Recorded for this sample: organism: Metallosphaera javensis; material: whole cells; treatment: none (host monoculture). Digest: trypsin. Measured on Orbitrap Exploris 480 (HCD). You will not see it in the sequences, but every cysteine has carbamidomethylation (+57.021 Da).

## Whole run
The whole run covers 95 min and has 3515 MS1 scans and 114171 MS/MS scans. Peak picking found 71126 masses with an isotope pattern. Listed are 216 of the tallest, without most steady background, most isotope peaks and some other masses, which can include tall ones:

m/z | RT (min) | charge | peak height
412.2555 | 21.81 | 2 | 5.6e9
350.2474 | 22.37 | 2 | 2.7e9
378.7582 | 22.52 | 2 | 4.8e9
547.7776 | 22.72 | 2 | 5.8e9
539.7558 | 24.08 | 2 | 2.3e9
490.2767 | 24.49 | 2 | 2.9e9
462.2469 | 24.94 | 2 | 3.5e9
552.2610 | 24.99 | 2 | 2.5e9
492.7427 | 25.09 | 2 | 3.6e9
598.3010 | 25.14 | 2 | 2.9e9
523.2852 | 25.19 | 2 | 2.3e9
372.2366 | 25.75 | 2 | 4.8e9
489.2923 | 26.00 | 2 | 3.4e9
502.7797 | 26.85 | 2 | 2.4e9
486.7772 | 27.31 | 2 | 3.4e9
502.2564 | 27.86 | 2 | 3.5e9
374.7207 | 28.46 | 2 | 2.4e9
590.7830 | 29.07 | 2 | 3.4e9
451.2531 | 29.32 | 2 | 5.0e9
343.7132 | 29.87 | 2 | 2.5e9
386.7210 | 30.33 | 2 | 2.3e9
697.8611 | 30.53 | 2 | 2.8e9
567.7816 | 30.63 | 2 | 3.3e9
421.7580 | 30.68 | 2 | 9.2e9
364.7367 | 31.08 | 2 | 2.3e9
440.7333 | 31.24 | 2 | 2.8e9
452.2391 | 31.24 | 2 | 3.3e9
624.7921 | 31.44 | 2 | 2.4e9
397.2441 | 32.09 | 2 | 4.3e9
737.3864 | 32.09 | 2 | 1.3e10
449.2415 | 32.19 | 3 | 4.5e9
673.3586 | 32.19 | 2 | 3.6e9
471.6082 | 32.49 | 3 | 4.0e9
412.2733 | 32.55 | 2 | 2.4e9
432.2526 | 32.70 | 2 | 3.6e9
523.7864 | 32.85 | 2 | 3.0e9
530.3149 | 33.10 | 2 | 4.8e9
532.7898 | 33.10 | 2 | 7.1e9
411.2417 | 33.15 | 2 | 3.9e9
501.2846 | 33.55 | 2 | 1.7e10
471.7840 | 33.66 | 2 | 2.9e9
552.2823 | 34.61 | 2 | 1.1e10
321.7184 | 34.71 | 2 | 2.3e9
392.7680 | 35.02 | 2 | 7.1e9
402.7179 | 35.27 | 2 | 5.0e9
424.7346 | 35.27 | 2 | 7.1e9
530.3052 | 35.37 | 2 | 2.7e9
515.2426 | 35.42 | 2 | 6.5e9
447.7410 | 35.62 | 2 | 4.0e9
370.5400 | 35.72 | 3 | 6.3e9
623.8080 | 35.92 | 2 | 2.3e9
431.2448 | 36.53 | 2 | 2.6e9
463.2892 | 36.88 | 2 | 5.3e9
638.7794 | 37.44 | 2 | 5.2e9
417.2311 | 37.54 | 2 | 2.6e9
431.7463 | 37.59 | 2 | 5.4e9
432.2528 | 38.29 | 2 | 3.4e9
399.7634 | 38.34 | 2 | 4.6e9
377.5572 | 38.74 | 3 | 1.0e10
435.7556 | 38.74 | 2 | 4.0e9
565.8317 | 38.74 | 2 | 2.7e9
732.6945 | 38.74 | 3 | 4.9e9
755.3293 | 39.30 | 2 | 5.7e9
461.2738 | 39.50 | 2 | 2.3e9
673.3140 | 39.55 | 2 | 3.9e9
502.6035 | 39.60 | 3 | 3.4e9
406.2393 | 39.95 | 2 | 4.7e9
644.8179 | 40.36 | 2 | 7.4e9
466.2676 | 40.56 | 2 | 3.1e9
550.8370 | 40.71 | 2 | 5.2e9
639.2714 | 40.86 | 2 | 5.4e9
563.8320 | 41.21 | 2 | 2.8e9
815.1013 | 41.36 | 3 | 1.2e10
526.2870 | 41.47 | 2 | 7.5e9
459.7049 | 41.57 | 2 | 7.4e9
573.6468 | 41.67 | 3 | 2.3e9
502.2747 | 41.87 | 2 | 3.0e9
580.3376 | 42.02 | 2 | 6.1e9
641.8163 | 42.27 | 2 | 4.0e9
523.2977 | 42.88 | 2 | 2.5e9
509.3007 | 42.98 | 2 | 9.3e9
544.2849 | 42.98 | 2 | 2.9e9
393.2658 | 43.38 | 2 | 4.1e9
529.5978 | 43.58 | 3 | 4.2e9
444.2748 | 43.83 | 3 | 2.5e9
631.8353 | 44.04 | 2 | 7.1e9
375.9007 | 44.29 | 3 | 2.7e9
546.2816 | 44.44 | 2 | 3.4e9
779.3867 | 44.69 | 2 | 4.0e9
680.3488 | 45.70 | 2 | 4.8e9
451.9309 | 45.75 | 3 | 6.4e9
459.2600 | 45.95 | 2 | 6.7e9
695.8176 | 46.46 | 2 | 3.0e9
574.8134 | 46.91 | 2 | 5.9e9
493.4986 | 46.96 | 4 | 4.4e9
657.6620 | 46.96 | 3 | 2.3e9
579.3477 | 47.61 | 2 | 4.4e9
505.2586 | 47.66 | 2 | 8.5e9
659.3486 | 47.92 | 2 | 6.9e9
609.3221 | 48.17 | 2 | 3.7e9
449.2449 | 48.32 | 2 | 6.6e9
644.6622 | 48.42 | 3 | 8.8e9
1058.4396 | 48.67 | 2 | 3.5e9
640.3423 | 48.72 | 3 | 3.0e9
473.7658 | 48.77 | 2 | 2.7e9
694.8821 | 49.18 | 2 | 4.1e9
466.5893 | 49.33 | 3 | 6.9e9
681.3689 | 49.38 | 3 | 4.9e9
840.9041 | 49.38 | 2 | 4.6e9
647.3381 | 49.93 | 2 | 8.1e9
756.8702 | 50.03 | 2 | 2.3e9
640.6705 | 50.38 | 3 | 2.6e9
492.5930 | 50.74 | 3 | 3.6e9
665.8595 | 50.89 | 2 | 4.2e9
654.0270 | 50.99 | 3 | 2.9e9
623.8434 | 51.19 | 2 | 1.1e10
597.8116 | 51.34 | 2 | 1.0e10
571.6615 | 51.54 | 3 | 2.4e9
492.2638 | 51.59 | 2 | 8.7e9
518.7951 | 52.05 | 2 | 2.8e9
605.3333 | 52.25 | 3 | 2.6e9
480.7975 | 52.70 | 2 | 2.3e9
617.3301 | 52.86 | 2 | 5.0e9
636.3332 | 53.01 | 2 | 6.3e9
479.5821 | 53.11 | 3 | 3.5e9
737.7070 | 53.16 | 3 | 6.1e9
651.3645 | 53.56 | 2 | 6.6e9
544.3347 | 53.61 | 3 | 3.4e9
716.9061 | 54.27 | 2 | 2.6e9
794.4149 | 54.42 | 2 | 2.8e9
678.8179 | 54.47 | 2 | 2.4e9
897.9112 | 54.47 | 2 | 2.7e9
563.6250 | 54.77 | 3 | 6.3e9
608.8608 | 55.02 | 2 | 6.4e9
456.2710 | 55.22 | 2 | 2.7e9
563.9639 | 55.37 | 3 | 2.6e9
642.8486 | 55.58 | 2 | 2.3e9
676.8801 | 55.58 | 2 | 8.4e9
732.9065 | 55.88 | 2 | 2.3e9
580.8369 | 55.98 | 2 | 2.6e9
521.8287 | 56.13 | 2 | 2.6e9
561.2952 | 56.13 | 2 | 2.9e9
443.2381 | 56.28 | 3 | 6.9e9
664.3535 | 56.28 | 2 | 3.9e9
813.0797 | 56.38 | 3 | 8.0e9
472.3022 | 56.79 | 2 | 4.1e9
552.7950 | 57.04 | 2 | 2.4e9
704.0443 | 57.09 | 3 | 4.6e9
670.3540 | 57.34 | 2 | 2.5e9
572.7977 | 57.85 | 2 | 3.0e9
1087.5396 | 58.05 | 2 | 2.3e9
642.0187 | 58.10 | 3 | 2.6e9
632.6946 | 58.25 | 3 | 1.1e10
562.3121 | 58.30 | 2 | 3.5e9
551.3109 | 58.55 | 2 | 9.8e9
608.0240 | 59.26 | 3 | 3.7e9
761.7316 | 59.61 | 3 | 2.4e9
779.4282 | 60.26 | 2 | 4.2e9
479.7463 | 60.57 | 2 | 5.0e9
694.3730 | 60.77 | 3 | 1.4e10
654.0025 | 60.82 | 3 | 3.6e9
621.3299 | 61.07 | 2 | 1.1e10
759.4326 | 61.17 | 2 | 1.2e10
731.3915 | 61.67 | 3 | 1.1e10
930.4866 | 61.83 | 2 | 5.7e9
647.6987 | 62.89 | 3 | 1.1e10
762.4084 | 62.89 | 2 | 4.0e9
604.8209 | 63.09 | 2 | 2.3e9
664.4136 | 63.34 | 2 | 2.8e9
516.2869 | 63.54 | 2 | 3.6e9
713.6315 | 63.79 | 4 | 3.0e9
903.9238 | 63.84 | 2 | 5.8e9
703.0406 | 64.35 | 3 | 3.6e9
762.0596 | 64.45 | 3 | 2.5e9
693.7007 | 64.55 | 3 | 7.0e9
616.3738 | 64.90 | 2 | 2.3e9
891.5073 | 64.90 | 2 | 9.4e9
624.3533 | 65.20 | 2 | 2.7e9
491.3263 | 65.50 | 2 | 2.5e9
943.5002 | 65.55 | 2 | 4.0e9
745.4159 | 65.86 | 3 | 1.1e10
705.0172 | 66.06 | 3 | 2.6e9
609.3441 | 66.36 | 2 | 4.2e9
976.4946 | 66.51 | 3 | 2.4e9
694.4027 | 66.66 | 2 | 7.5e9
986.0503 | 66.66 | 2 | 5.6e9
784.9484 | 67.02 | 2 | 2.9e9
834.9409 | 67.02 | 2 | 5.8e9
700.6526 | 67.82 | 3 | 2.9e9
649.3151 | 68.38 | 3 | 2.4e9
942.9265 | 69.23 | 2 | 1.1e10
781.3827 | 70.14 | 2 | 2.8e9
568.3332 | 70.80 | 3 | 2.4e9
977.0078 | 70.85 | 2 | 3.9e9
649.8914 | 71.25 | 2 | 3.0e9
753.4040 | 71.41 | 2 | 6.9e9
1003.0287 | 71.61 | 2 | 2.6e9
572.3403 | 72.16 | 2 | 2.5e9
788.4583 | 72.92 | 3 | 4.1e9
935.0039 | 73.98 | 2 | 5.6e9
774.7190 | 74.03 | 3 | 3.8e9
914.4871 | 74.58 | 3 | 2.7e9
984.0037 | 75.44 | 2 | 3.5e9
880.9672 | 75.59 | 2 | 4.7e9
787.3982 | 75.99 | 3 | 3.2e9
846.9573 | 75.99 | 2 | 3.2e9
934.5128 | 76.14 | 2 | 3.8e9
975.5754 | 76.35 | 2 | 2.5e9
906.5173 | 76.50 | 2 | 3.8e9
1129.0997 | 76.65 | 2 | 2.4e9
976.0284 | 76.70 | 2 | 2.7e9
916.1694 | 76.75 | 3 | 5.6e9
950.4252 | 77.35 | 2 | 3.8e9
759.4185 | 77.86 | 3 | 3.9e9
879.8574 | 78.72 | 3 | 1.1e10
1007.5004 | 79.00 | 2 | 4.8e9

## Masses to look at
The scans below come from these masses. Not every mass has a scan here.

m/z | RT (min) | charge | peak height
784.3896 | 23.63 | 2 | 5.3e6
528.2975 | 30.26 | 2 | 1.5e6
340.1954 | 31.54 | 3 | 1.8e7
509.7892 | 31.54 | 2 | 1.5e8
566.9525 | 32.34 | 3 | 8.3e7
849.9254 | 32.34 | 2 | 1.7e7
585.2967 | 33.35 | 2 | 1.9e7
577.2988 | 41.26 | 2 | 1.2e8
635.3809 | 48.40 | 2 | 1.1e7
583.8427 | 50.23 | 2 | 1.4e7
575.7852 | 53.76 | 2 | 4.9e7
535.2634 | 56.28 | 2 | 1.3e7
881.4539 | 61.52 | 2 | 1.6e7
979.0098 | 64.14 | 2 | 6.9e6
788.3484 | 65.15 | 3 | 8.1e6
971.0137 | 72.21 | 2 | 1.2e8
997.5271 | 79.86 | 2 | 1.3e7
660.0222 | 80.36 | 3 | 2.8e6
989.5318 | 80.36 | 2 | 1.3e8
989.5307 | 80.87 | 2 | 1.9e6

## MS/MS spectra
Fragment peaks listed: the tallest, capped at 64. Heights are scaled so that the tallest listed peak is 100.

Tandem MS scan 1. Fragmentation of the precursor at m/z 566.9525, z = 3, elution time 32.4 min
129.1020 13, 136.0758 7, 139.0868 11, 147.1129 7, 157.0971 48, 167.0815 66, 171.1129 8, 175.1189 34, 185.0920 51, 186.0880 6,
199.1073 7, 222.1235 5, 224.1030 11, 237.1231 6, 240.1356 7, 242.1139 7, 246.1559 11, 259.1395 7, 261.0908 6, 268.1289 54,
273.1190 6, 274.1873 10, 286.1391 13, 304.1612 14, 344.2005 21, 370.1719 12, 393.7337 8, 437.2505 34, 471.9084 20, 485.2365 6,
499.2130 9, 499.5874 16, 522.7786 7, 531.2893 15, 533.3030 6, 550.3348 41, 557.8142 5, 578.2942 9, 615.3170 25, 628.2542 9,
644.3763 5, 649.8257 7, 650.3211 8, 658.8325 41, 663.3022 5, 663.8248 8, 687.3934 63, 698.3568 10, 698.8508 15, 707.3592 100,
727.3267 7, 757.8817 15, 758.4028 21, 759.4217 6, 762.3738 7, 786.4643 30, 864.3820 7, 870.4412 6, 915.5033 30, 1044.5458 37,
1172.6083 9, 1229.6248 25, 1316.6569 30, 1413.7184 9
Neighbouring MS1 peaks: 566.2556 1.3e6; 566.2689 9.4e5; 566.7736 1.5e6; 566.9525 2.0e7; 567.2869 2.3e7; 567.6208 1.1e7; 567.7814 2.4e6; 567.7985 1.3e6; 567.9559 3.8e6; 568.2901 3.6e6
Ions assigned: 175.1189 = y(1) +R; 274.1873 = y(2) +V; 437.2505 = y(3) +Y; 550.3348 = y(4) +L; 687.3934 = y(5) +H; 344.2005 = y(5)++; 786.4643 = y(6) +V; 393.7337 = y(6)++; 915.5033 = y(7) +E; 1044.5458 = y(8) +E; 522.7786 = y(8)++; 1172.6083 = y(9) +Q; 1229.6248 = y(10) +G; 615.3170 = y(10)++; 1316.6569 = y(11) +S; 658.8325 = y(11)++; 1413.7184 = y(12) +P; 707.3592 = y(12)++; 471.9084 = y(12)+++; 757.8817 = y(13)++ +T; 185.0920 = b(2) +PS; 286.1391 = b(3) +T; 533.3030 = y(4)-NH3; 578.2942 = y(9)-NH3++; 649.8257 = y(11)-H2O++; 650.3211 = y(11)-NH3++; 698.3568 = y(12)-H2O++; 698.8508 = y(12)-NH3++; 167.0815 = b(2)-H2O; 268.1289 = b(3)-H2O; 157.0971 = a(2); 171.1129 = int. TP-CO; 186.0880 = int. GQ; 199.1073 = int. TP; 224.1030 = int. PSG-H2O; 242.1139 = int. PSG; 273.1190 = int. SGQ; 370.1719 = int. PSGQ; 499.2130 = int. PSGQE; 628.2542 = int. PSGQEE; 136.0758 = imm(Y)
Match: PSTPSGQEEVHLYVR
P(correct): 99%

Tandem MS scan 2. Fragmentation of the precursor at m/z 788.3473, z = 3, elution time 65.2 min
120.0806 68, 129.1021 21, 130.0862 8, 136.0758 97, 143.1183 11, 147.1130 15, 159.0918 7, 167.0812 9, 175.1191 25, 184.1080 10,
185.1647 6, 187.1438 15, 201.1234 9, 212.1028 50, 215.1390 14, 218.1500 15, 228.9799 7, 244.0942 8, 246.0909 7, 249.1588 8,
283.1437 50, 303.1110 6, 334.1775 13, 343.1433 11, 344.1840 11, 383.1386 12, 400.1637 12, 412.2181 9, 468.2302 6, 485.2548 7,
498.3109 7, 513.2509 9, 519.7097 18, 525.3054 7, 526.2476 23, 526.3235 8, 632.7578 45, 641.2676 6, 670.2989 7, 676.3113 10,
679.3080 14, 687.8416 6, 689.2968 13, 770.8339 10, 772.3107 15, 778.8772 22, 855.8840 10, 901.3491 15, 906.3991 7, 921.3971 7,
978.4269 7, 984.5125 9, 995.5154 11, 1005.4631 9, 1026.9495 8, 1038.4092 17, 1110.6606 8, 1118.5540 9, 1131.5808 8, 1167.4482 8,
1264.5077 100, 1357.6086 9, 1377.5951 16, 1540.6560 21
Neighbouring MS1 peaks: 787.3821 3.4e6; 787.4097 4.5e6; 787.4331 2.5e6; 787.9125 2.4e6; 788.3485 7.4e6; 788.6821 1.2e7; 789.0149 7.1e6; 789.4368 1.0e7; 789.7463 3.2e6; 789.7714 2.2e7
Ions assigned: nothing assigned
Match: unidentified

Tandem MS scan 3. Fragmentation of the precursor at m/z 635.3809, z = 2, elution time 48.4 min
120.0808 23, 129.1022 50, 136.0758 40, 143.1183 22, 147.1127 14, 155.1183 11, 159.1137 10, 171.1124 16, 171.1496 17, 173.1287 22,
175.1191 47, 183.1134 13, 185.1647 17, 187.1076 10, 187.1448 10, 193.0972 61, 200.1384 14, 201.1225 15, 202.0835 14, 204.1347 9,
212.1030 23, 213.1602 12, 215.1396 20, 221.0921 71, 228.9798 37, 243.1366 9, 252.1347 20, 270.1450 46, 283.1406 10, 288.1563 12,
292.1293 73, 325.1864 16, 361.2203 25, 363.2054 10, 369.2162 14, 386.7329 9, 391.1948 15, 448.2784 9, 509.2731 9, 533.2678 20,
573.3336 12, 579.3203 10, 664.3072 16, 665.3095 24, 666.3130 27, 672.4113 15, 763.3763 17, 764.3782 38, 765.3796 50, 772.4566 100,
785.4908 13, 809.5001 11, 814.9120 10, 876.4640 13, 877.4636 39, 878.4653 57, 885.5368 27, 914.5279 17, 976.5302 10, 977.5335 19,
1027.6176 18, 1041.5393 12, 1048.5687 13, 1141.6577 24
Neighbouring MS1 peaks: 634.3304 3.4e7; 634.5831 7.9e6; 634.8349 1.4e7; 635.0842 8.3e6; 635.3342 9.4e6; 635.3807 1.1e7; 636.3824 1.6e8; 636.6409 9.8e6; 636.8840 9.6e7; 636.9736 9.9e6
Ions assigned: nothing assigned
Match: unidentified

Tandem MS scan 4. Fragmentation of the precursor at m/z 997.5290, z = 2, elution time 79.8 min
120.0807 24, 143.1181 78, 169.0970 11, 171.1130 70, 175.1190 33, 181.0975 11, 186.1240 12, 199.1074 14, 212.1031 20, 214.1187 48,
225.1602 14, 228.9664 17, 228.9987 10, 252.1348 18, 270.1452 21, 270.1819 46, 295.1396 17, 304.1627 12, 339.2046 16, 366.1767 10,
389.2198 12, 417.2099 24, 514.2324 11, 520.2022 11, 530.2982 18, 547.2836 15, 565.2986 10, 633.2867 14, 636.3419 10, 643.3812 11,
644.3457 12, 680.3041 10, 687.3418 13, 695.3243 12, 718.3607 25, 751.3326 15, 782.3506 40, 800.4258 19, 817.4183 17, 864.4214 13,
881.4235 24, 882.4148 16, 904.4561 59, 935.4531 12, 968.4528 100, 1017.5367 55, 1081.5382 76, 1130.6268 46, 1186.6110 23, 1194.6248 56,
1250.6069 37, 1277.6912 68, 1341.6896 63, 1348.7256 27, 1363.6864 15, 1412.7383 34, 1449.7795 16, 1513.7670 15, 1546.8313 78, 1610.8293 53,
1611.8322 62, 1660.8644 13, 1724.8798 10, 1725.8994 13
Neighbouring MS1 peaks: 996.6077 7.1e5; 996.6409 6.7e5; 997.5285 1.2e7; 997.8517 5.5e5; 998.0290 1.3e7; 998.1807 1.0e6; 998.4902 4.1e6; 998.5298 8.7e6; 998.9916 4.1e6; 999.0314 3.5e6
Ions assigned: 175.1190 = y(1) +R; 304.1627 = y(2) +E; 695.3243 = y(5) +MM(ox)L; 782.3506 = y(6) +S; 881.4235 = y(7) +V; 968.4528 = y(8) +S; 1081.5382 = y(9) +L; 1194.6248 = y(10) +L; 1341.6896 = y(11) +F; 1412.7383 = y(12) +A; 1513.7670 = y(13) +T; 1610.8293 = y(14) +P; 1724.8798 = y(15) +N; 171.1130 = b(2) +GI; 270.1819 = b(3) +V; 800.4258 = b(8); 718.3607 = y(6)-CH4SO; 904.4561 = y(8)-CH4SO; 1017.5367 = y(9)-CH4SO; 1130.6268 = y(10)-CH4SO; 1277.6912 = y(11)-CH4SO; 1348.7256 = y(12)-CH4SO; 1449.7795 = y(13)-CH4SO; 1546.8313 = y(14)-CH4SO; 1660.8644 = y(15)-CH4SO; 565.2986 = b(6)-NH3; 636.3419 = b(7)-NH3; 143.1181 = a(2); 181.0975 = int. PT-H2O; 186.1240 = int. VN-CO; 199.1074 = int. PT; 212.1031 = int. NP; 214.1187 = int. VN; 252.1348 = int. PTA-H2O; 270.1452 = int. PTA; 530.2982 = int. PTAFL; 643.3812 = int. PTAFLL; 120.0807 = imm(F); 1611.8322 = y(14) isotope
Match: GIVNPTAFLLSVSMM(ox)LER
P(correct): 50%
Lower-ranked matches: GIVNPTAFLLSVSM(ox)MLER (prob. 45%)
Another precursor seems to contribute: DGFAELISDLAIAGSVM(ox)DR [z=2] - 520.2022 = b(5); 633.2867 = b(6); 680.3041 = y(6); 864.4214 = y(8); 1250.6069 = y(12); 1363.6864 = y(13)

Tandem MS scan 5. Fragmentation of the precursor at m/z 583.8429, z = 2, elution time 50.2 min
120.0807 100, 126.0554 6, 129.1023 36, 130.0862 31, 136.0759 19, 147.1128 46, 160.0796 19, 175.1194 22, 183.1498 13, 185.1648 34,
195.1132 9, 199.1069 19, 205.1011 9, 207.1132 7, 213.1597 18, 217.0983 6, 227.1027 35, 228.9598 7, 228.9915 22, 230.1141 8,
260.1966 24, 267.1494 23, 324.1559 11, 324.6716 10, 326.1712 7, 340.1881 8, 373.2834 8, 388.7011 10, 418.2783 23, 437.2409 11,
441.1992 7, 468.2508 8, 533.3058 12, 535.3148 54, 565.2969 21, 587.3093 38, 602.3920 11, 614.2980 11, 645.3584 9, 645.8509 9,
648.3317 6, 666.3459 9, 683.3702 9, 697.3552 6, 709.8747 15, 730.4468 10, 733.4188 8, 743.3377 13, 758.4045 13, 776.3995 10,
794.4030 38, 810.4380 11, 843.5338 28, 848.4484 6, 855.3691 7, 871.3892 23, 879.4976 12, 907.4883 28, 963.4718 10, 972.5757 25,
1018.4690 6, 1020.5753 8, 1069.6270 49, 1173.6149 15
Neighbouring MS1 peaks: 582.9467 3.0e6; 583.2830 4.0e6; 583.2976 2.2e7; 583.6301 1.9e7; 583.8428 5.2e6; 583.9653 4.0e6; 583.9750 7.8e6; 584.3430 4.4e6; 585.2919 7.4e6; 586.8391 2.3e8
Ions assigned: 147.1128 = y(1) +K; 260.1966 = y(2) +L; 373.2834 = y(3) +L; 602.3920 = y(5) +TQ; 730.4468 = y(6) +Q; 843.5338 = y(7) +L; 972.5757 = y(8) +E; 1069.6270 = y(9) +P; 535.3148 = y(9)++; 195.1132 = b(2) +PP; 324.1559 = b(3) +E; 437.2409 = b(4) +L; 565.2969 = b(5) +Q; 666.3459 = b(6) +T; 794.4030 = b(7) +Q; 907.4883 = b(8) +L; 1020.5753 = b(9) +L; 129.1023 = y(1)-H2O; 130.0862 = y(1)-NH3; 648.3317 = b(6)-H2O; 776.3995 = b(7)-H2O; 879.4976 = a(8); 340.1881 = int. PEL; 697.3552 = int. PELQTQ
Match: PPELQTQLLK
P(correct): 99%

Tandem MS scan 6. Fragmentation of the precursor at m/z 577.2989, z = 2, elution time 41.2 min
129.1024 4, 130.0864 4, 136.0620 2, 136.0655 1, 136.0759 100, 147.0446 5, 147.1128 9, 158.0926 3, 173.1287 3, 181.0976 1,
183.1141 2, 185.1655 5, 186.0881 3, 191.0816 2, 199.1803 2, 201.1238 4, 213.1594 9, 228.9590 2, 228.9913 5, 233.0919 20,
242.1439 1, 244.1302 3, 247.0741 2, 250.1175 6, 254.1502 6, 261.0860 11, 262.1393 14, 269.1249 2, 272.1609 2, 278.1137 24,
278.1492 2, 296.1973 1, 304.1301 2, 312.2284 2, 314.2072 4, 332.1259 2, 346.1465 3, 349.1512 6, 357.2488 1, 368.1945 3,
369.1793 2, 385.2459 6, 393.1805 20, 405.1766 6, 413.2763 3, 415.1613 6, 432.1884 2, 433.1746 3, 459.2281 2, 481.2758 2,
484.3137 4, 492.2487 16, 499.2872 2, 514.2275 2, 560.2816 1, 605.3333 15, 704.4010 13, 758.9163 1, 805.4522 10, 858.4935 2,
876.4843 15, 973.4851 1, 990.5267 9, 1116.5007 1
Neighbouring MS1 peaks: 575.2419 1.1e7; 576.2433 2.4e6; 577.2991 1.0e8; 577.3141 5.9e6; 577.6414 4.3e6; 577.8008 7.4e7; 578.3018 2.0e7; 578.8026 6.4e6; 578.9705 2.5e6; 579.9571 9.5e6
Ions assigned: 147.1128 = y(1) +K; 262.1393 = y(2) +D; 393.1805 = y(3) +M; 492.2487 = y(4) +V; 605.3333 = y(5) +L; 704.4010 = y(6) +V; 805.4522 = y(7) +T; 876.4843 = y(8) +A; 990.5267 = y(9) +N; 278.1137 = b(2) +YN; 349.1512 = b(3) +A; 129.1024 = y(1)-H2O; 130.0864 = y(1)-NH3; 244.1302 = y(2)-H2O; 261.0860 = b(2)-NH3; 332.1259 = b(3)-NH3; 432.1884 = b(4)-H2O; 433.1746 = b(4)-NH3; 250.1175 = a(2); 158.0926 = int. NA-CO; 173.1287 = int. TV-CO; 183.1141 = int. TV-H2O; 185.1655 = int. VL-CO; 186.0881 = int. NA; 201.1238 = int. TV; 213.1594 = int. VL; 247.0741 = int. MD; 254.1502 = int. ATV-H2O; 272.1609 = int. ATV; 296.1973 = int. TVL-H2O; 312.2284 = int. VLV; 314.2072 = int. TVL; 385.2459 = int. ATVL; 413.2763 = int. TVLV; 459.2281 = int. LVMD; 136.0759 = imm(Y)
Match: YNATVLVMDK
P(correct): 99%

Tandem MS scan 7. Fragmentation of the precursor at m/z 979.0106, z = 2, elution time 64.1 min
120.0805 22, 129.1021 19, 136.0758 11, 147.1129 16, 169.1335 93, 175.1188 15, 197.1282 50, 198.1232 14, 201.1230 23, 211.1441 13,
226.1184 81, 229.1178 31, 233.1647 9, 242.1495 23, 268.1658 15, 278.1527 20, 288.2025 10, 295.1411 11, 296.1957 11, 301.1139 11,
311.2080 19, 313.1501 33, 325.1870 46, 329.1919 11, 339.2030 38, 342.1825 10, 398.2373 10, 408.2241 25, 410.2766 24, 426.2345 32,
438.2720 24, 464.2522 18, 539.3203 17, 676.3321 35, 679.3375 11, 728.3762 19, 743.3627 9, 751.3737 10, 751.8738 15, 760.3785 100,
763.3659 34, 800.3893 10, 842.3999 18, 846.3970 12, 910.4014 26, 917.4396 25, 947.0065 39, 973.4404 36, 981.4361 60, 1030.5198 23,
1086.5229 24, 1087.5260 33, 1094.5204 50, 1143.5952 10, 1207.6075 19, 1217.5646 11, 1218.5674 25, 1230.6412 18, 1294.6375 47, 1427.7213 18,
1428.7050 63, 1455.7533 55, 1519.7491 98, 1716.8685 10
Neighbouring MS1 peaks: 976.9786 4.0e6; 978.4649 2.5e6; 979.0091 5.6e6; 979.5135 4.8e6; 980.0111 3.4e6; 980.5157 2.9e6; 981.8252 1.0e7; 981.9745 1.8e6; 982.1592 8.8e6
Ions assigned: 147.1129 = y(1) +K; 278.1527 = y(2) +M; 464.2522 = y(4) +SV; 676.3321 = y(6) +PD; 763.3659 = y(7) +S; 910.4014 = y(8) +M(ox); 981.4361 = y(9) +A; 1094.5204 = y(10) +I; 1207.6075 = y(11) +I; 1294.6375 = y(12) +S; 1519.7491 = y(14) +PQ; 760.3785 = y(14)++; 242.1495 = b(3) +AGI; 339.2030 = b(4) +P; 438.2720 = b(5) +V; 129.1021 = y(1)-H2O; 846.3970 = y(8)-CH4SO; 917.4396 = y(9)-CH4SO; 1030.5198 = y(10)-CH4SO; 1230.6412 = y(12)-CH4SO; 1455.7533 = y(14)-CH4SO; 728.3762 = y(14)-CH4SO++; 751.3737 = y(14)-H2O++; 311.2080 = a(4); 410.2766 = a(5); 947.0065 = parent-CH4SO++; 268.1658 = int. GIP; 295.1411 = int. PQS-H2O; 313.1501 = int. PQS; 325.1870 = int. VPQ; 426.2345 = int. PQSI; 539.3203 = int. PQSII; 751.8738 = y(14)-H2O++ isotope
Match: AGIPVPQSIIAM(ox)SPDSVMK
P(correct): 99%

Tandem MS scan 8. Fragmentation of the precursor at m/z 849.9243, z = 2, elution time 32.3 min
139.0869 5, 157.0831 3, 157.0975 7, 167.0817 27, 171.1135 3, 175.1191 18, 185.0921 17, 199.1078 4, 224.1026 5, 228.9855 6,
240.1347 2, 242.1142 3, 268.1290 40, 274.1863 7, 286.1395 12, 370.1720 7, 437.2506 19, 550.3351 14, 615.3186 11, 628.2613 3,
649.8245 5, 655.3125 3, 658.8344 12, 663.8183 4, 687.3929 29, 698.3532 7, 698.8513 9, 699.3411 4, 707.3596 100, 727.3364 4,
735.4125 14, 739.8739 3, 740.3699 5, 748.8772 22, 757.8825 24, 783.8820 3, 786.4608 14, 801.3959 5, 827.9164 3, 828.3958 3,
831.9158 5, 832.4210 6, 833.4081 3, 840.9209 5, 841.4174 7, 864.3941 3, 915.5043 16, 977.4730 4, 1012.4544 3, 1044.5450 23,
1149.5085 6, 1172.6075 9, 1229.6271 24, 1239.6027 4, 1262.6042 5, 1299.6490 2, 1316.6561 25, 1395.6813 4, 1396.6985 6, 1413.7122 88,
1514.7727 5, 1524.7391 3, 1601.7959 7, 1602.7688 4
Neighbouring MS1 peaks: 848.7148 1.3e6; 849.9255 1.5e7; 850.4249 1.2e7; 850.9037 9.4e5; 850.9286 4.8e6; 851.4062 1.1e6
The same neutral mass as scan 1, at another charge and at about the same time. Recurring here: that scan's y(9), y(10), y(10)++, y(11), y(11)++, y(12), y(12)++ and y(13)++.
Ions assigned: 175.1191 = y(1) +R; 274.1863 = y(2) +V; 437.2506 = y(3) +Y; 550.3351 = y(4) +L; 687.3929 = y(5) +H; 786.4608 = y(6) +V; 915.5043 = y(7) +E; 1044.5450 = y(8) +E; 1172.6075 = y(9) +Q; 1229.6271 = y(10) +G; 615.3186 = y(10)++; 1316.6561 = y(11) +S; 658.8344 = y(11)++; 1413.7122 = y(12) +P; 707.3596 = y(12)++; 1514.7727 = y(13) +T; 757.8825 = y(13)++; 1601.7959 = y(14) +S; 801.3959 = y(14)++; 185.0921 = b(2) +PS; 286.1395 = b(3) +T; 655.3125 = b(7); 1012.4544 = b(10) +EEV; 1149.5085 = b(11) +H; 1262.6042 = b(12) +L; 1524.7391 = b(14) +YV; 649.8245 = y(11)-H2O++; 1396.6985 = y(12)-NH3; 698.3532 = y(12)-H2O++; 698.8513 = y(12)-NH3++; 748.8772 = y(13)-H2O++; 167.0817 = b(2)-H2O; 268.1290 = b(3)-H2O; 157.0975 = a(2); 840.9209 = parent-H2O++; 841.4174 = parent-NH3++; 171.1135 = int. TP-CO; 199.1078 = int. TP; 224.1026 = int. PSG-H2O; 242.1142 = int. PSG; 370.1720 = int. PSGQ; 628.2613 = int. PSGQEE
Match: PSTPSGQEEVHLYVR
P(correct): 99%

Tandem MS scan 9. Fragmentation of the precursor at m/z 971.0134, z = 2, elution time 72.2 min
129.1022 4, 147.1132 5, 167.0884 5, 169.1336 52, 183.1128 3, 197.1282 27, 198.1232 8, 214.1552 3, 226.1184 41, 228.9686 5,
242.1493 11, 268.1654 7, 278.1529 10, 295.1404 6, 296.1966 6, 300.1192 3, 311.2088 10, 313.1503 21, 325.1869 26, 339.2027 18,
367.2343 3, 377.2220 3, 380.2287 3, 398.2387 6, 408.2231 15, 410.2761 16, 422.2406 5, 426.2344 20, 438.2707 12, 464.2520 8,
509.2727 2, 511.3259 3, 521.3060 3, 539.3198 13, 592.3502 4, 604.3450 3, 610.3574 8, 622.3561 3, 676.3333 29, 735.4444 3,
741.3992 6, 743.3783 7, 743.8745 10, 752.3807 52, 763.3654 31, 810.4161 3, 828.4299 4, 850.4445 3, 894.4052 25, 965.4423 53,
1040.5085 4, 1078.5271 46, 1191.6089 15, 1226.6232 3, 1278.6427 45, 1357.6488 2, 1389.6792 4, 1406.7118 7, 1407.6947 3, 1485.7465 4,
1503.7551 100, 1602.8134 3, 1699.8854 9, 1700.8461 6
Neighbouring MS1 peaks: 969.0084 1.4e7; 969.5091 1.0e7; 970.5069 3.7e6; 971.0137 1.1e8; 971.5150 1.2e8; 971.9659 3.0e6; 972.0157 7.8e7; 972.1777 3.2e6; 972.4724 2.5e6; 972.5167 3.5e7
Against scan 7, this peptide measures about 15.99 Da lighter. Recurring here: scan 7's b(3), b(4), b(5), y(1), y(2), y(4), y(6) and y(7). Moved by the same mass: that scan's y(8) to 894.4052, y(9) to 965.4423, y(10) to 1078.5271, y(11) to 1191.6089, y(12) to 1278.6427.
Ions assigned: 147.1132 = y(1) +K; 278.1529 = y(2) +M; 377.2220 = y(3) +V; 464.2520 = y(4) +S; 676.3333 = y(6) +PD; 763.3654 = y(7) +S; 894.4052 = y(8) +M; 965.4423 = y(9) +A; 1078.5271 = y(10) +I; 1191.6089 = y(11) +I; 1278.6427 = y(12) +S; 1406.7118 = y(13) +Q; 1503.7551 = y(14) +P; 752.3807 = y(14)++; 1602.8134 = y(15) +V; 1699.8854 = y(16) +P; 850.4445 = y(16)++; 242.1493 = b(3) +AGI; 339.2027 = b(4) +P; 438.2707 = b(5) +V; 129.1022 = y(1)-H2O; 1389.6792 = y(13)-NH3; 1485.7465 = y(14)-H2O; 743.3783 = y(14)-H2O++; 743.8745 = y(14)-NH3++; 214.1552 = a(3); 311.2088 = a(4); 410.2761 = a(5); 169.1336 = int. PV-CO; 197.1282 = int. PV; 198.1232 = int. PQ-CO; 226.1184 = int. PQ; 268.1654 = int. GIP; 295.1404 = int. PQS-H2O; 300.1192 = int. SPD; 313.1503 = int. PQS; 325.1869 = int. VPQ; 367.2343 = int. GIPV; 422.2406 = int. PVPQ; 426.2344 = int. PQSI; 509.2727 = int. PVPQS; 539.3198 = int. PQSII; 610.3574 = int. PQSIIA; 622.3561 = int. PVPQSI
Match: AGIPVPQSIIAMSPDSVMK
P(correct): 99%

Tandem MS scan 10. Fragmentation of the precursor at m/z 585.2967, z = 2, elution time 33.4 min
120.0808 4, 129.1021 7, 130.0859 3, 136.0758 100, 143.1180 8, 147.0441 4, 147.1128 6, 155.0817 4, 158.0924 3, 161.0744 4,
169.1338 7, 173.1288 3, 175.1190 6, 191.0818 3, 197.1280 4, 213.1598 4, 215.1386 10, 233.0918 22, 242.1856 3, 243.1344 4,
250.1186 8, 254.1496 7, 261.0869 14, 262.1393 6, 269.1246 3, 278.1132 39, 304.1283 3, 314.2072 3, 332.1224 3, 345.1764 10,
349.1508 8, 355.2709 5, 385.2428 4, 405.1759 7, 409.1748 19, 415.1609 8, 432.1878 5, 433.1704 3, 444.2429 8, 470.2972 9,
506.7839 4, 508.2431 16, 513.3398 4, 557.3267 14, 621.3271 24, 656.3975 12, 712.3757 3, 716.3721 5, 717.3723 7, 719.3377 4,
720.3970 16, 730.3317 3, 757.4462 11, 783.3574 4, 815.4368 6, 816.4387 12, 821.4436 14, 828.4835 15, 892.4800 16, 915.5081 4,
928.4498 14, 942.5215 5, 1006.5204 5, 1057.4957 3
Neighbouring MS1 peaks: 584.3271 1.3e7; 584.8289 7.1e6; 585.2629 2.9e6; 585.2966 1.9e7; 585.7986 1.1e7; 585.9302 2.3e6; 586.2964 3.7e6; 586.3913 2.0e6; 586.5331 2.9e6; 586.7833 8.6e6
Compared with scan 6, this peptide measures about 16.00 Da heavier. Shared peaks include scan 6's b(2), b(3), y(1) and y(2). Shifted by that mass: scan 6's y(3) to 409.1748, y(4) to 508.2431, y(5) to 621.3271, y(6) to 720.3970, y(7) to 821.4436.
Ions assigned: 147.1128 = y(1) +K; 262.1393 = y(2) +D; 409.1748 = y(3) +M(ox); 508.2431 = y(4) +V; 621.3271 = y(5) +L; 720.3970 = y(6) +V; 821.4436 = y(7) +T; 892.4800 = y(8) +A; 1006.5204 = y(9) +N; 278.1132 = b(2) +YN; 349.1508 = b(3) +A; 129.1021 = y(1)-H2O; 130.0859 = y(1)-NH3; 345.1764 = y(3)-CH4SO; 444.2429 = y(4)-CH4SO; 557.3267 = y(5)-CH4SO; 656.3975 = y(6)-CH4SO; 757.4462 = y(7)-CH4SO; 828.4835 = y(8)-CH4SO; 942.5215 = y(9)-CH4SO; 261.0869 = b(2)-NH3; 332.1224 = b(3)-NH3; 432.1878 = b(4)-H2O; 433.1704 = b(4)-NH3; 250.1186 = a(2); 213.1598 = int. VL; 314.2072 = int. TVL; 385.2428 = int. ATVL; 136.0758 = imm(Y)
Match: YNATVLVM(ox)DK
P(correct): 99%

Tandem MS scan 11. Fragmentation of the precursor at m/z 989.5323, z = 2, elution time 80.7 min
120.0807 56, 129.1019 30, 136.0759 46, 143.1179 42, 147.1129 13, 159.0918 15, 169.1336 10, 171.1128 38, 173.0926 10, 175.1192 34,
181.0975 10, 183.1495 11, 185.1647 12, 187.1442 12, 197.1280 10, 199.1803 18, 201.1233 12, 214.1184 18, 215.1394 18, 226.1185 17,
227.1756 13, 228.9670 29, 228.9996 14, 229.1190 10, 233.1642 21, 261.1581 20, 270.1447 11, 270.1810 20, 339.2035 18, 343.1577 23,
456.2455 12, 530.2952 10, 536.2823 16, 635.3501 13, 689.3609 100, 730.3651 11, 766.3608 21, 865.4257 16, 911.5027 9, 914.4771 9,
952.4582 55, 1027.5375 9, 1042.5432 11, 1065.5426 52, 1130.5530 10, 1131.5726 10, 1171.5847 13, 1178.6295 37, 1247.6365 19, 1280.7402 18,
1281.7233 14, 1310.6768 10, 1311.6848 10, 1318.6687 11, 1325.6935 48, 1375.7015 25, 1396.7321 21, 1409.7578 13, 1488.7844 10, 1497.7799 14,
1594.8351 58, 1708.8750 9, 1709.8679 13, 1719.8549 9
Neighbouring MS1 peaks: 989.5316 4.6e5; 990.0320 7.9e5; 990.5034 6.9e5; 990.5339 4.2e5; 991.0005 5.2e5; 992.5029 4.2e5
Ions assigned: 175.1192 = y(1) +R; 766.3608 = y(6); 865.4257 = y(7) +V; 952.4582 = y(8) +S; 1065.5426 = y(9) +L; 1178.6295 = y(10) +L; 1325.6935 = y(11) +F; 1396.7321 = y(12) +A; 1497.7799 = y(13) +T; 1594.8351 = y(14) +P; 1708.8750 = y(15) +N; 171.1128 = b(2) +GI; 270.1810 = b(3) +V; 635.3501 = b(7)-H2O; 1281.7233 = b(13)-H2O; 143.1179 = a(2); 173.0926 = int. TA; 199.1803 = int. LL-CO; 201.1233 = int. LS; 214.1184 = int. VN; 227.1756 = int. LL; 233.1642 = int. FL-CO; 261.1581 = int. FL; 270.1447 = int. PTA; 530.2952 = int. PTAFL; 120.0807 = imm(F); 1709.8679 = y(15) isotope
Match: GIVNPTAFLLSVSMMLER
P(correct): 99%

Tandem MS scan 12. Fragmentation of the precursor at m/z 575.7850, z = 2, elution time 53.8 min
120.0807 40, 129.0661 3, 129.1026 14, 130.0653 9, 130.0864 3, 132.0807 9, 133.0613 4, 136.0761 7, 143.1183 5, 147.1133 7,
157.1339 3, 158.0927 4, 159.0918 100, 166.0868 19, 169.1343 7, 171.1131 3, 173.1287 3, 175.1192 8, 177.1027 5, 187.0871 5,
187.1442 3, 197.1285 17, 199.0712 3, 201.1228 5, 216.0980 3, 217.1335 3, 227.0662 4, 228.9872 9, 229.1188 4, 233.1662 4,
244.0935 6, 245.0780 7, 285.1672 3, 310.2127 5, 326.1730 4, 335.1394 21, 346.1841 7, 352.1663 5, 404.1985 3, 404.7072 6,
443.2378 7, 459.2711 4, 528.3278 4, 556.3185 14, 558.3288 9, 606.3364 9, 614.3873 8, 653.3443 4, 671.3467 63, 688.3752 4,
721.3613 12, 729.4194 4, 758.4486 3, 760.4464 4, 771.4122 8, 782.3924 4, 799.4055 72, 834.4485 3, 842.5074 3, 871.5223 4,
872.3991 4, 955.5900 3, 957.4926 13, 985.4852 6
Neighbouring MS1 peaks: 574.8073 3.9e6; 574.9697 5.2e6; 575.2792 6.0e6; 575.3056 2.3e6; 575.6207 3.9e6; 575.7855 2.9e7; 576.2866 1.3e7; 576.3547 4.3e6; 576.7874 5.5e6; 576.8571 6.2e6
Ions assigned: 166.0868 = y(1) +F; 352.1663 = y(2) +W; 285.1672 = b(2) +RQ; 443.2378 = b(4) +TG; 556.3185 = b(5) +L; 671.3467 = b(6) +D; 799.4055 = b(7) +Q; 985.4852 = b(8) +W; 528.3278 = a(5); 771.4122 = a(7); 957.4926 = a(8); 143.1183 = int. GL-CO; 171.1131 = int. GL; 201.1228 = int. LD-CO; 216.0980 = int. DQ-CO; 229.1188 = int. LD; 244.0935 = int. DQ; 120.0807 = imm(F); 159.0918 = imm(W)
Match: RQTGLDQWF
P(correct): 99%
Another precursor seems to contribute: EDALDFIGNR [z=2] - 175.1192 = y(1); 245.0780 = b(2); 346.1841 = y(3); 459.2711 = y(4); 606.3364 = y(5); 721.3613 = y(6); 834.4485 = y(7)

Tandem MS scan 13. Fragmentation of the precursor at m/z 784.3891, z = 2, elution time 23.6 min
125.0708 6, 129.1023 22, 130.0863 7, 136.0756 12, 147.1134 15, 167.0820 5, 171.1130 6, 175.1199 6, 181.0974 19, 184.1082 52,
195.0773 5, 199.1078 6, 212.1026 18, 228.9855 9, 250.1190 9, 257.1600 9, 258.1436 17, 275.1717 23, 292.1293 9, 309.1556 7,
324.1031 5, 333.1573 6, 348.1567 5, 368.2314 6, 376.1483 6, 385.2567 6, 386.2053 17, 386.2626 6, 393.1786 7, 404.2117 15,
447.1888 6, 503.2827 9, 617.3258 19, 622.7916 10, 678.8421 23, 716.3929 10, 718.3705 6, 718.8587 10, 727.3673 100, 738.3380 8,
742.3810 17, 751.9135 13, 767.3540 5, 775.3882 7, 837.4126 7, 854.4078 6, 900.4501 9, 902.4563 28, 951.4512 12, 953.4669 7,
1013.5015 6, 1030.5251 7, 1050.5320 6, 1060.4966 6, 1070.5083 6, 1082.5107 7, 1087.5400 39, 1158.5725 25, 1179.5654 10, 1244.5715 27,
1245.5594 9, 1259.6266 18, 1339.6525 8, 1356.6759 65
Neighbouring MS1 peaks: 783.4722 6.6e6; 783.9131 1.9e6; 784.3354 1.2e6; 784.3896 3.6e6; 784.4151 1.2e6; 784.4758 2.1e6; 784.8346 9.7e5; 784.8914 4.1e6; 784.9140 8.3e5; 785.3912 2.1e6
Ions assigned: 147.1134 = y(1) +K; 275.1717 = y(2) +Q; 404.2117 = y(3) +E; 503.2827 = y(4) +V; 617.3258 = y(5) +N; 716.3929 = y(6) +V; 902.4563 = y(8) +GE; 1030.5251 = y(9) +Q; 1087.5400 = y(10) +G; 1158.5725 = y(11) +A; 1259.6266 = y(12) +T; 1356.6759 = y(13) +P; 678.8421 = y(13)++; 727.3673 = y(14)++ +P; 212.1026 = b(2) +NP; 309.1556 = b(3) +P; 951.4512 = b(10); 129.1023 = y(1)-H2O; 130.0863 = y(1)-NH3; 257.1600 = y(2)-H2O; 258.1436 = y(2)-NH3; 386.2053 = y(3)-H2O; 1013.5015 = y(9)-NH3; 1070.5083 = y(10)-NH3; 1339.6525 = y(13)-NH3; 718.3705 = y(14)-H2O++; 718.8587 = y(14)-NH3++; 195.0773 = b(2)-NH3; 292.1293 = b(3)-NH3; 393.1786 = b(4)-NH3; 184.1082 = a(2); 775.3882 = parent-H2O++; 171.1130 = int. PT-CO; 181.0974 = int. PT-H2O; 199.1078 = int. PT
Match: NPPTAGQGEVNVEQK
P(correct): 99%

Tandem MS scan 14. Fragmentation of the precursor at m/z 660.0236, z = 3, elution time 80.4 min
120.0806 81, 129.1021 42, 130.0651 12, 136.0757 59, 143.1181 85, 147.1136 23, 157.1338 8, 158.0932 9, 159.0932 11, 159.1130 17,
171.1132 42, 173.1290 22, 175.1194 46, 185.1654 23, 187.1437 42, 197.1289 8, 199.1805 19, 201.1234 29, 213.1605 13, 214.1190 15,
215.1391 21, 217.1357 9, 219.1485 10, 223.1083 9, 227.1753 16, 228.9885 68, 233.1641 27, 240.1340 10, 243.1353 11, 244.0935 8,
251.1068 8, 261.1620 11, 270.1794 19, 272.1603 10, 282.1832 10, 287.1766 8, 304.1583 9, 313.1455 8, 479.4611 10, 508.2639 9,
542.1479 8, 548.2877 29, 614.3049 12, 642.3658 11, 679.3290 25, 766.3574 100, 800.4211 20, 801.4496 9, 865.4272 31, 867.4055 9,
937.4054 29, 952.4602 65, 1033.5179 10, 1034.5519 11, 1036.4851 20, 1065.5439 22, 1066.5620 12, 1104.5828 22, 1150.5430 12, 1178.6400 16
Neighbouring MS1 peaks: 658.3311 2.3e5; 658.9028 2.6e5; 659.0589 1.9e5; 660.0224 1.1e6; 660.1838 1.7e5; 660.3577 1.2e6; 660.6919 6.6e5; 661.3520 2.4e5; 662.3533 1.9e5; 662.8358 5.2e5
Same neutral mass as scan 11, at another charge and at about the same time. Shared peaks include that scan's b(2), b(3), y(1), y(6), y(7), y(8), y(9) and y(10).
Ions assigned: 175.1194 = y(1) +R; 304.1583 = y(2) +E; 548.2877 = y(4) +ML; 679.3290 = y(5) +M; 766.3574 = y(6) +S; 865.4272 = y(7) +V; 952.4602 = y(8) +S; 1065.5439 = y(9) +L; 1178.6400 = y(10) +L; 171.1132 = b(2) +GI; 270.1794 = b(3) +V; 800.4211 = b(8); 158.0932 = y(1)-NH3; 143.1181 = a(2); 173.1290 = int. LS-CO; 185.1654 = int. IV-CO; 199.1805 = int. LL-CO; 201.1234 = int. LS; 213.1605 = int. IV; 214.1190 = int. VN; 215.1391 = int. LE-CO; 227.1753 = int. LL; 233.1641 = int. FL-CO; 243.1353 = int. LE; 261.1620 = int. FL; 120.0806 = imm(F)
Match: GIVNPTAFLLSVSMMLER
P(correct): 99%

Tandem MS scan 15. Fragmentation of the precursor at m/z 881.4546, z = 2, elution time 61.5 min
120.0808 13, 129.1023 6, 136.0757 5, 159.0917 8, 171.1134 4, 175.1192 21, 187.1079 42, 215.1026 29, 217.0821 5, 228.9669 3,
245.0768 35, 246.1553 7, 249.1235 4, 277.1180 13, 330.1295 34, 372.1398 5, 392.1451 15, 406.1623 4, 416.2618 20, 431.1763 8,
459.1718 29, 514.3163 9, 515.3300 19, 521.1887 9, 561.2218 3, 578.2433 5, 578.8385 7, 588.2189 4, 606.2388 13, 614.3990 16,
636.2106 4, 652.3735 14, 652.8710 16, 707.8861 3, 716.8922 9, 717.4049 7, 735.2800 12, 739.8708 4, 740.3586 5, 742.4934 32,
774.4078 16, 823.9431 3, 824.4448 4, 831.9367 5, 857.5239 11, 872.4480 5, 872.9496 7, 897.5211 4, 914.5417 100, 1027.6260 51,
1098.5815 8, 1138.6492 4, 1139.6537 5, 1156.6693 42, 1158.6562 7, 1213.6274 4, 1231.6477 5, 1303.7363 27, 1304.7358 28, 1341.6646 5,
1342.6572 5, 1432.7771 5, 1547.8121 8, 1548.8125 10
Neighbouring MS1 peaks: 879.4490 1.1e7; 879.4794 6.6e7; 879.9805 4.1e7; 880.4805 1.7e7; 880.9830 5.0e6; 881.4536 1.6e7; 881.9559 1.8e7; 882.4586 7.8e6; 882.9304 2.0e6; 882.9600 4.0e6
Ions assigned: nothing assigned
Match: unknown

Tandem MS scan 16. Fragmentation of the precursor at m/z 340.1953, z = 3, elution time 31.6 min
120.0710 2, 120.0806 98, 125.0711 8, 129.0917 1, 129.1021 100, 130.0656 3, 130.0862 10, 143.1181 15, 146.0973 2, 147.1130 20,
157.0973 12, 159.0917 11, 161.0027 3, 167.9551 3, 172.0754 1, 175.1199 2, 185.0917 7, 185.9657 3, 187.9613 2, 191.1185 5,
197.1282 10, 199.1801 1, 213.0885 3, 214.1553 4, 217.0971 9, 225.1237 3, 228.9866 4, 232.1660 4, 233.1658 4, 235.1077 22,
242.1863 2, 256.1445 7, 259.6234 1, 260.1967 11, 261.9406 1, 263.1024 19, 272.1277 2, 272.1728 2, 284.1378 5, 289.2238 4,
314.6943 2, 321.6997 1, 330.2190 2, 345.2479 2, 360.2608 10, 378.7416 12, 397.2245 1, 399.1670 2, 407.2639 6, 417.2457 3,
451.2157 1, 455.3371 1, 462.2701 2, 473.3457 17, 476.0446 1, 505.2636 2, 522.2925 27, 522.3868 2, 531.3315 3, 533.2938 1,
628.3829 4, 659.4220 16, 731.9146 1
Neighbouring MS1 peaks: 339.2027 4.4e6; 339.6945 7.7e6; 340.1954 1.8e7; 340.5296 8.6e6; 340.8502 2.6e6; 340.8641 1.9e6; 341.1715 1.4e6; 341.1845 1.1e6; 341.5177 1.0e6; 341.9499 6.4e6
Ions assigned: 147.1130 = y(1) +K; 289.2238 = y(2) +K(me); 360.2608 = y(3) +A; 473.3457 = y(4) +L; 659.4220 = y(5) +W; 330.2190 = y(5)++; 378.7416 = y(6)++ +P; 263.1024 = b(2) +FD; 129.1021 = y(1)-H2O; 130.0862 = y(1)-NH3; 455.3371 = y(4)-H2O; 321.6997 = y(5)-NH3++; 235.1077 = a(2); 185.0917 = int. DP-CO; 213.0885 = int. DP; 214.1553 = int. AK(me); 256.1445 = int. PW-CO; 284.1378 = int. PW; 397.2245 = int. PWL; 399.1670 = int. DPW; 120.0806 = imm(F); 159.0917 = imm(W)
Match: FDPWLAK(me)K
P(correct): 90%

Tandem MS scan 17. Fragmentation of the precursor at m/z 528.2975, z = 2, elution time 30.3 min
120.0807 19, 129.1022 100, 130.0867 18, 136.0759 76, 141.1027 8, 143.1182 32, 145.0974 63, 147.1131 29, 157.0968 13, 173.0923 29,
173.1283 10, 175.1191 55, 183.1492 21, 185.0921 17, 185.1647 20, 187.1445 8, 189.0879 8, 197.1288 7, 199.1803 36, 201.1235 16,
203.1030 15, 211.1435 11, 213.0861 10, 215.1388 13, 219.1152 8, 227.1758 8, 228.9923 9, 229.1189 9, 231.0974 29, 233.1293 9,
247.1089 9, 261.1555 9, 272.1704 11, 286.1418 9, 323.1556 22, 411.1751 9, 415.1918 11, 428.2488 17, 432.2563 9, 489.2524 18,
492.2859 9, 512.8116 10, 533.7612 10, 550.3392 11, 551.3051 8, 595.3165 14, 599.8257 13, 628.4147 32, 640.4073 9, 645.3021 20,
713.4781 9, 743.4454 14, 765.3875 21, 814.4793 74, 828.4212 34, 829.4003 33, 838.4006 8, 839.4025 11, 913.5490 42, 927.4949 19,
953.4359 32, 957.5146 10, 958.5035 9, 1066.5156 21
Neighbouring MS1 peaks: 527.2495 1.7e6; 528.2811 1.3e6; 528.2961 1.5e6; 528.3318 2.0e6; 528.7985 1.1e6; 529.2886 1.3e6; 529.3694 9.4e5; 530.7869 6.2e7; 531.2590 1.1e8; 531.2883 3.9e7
Ions assigned: 175.1191 = y(1) +R; 550.3392 = y(4) +LVY; 828.4212 = y(6) +YD; 927.4949 = y(7) +V; 211.1435 = b(2)-NH3; 136.0759 = imm(Y)
Match: KVYDLVYR
P(correct): 80%

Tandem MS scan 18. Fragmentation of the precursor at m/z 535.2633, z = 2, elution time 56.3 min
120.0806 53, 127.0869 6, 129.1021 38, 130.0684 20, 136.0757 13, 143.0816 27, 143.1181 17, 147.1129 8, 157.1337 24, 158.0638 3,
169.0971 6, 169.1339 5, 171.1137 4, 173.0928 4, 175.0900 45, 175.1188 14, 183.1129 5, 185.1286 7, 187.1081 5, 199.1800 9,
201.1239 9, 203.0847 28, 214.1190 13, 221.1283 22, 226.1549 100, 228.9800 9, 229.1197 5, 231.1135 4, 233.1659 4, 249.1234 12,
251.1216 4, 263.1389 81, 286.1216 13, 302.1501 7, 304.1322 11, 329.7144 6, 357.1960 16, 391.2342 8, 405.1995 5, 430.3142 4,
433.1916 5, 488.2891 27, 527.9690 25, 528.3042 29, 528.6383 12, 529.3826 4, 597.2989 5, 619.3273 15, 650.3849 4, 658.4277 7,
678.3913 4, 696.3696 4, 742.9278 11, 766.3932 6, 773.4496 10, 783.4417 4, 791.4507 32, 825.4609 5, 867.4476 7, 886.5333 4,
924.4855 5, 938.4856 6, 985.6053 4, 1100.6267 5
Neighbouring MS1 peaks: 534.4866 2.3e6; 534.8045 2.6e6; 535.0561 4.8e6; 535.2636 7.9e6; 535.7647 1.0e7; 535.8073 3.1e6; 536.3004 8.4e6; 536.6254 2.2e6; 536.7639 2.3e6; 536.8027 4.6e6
Ions assigned: 263.1389 = y(2) +PF; 391.2342 = y(3) +K; 488.2891 = y(4) +P; 619.3273 = y(5) +M; 766.3932 = y(6) +F; 867.4476 = y(7) +T; 938.4856 = y(8) +A; 203.0847 = b(2) +MA; 304.1322 = b(3) +T; 286.1216 = b(3)-H2O; 433.1916 = b(4)-H2O; 175.0900 = a(2); 357.1960 = int. MPK; 120.0806 = imm(F)
Match: MATFMPKPF
P(correct): 99%

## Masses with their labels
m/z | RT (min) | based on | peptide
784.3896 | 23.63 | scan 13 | NPPTAGQGEVNVEQK
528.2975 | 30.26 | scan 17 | KVYDLVYR (uncertain)
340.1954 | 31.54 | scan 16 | FDPWLAK(me)K
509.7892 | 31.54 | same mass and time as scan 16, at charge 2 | FDPWLAK(me)K
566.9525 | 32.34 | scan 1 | PSTPSGQEEVHLYVR
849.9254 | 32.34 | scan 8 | PSTPSGQEEVHLYVR
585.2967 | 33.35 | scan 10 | YNATVLVM(ox)DK
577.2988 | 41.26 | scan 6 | YNATVLVMDK
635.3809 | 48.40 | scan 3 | unassigned
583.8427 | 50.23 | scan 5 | PPELQTQLLK
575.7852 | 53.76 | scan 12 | RQTGLDQWF
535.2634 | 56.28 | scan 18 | MATFMPKPF
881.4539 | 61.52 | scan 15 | unassigned
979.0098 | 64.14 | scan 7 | AGIPVPQSIIAM(ox)SPDSVMK
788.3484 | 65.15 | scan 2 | unassigned
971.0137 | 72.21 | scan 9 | AGIPVPQSIIAMSPDSVMK
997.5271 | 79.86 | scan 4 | GIVNPTAFLLSVSMM(ox)LER (site uncertain)
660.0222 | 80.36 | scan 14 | GIVNPTAFLLSVSMMLER
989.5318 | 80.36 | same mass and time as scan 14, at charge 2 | GIVNPTAFLLSVSMMLER
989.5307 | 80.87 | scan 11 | GIVNPTAFLLSVSMMLER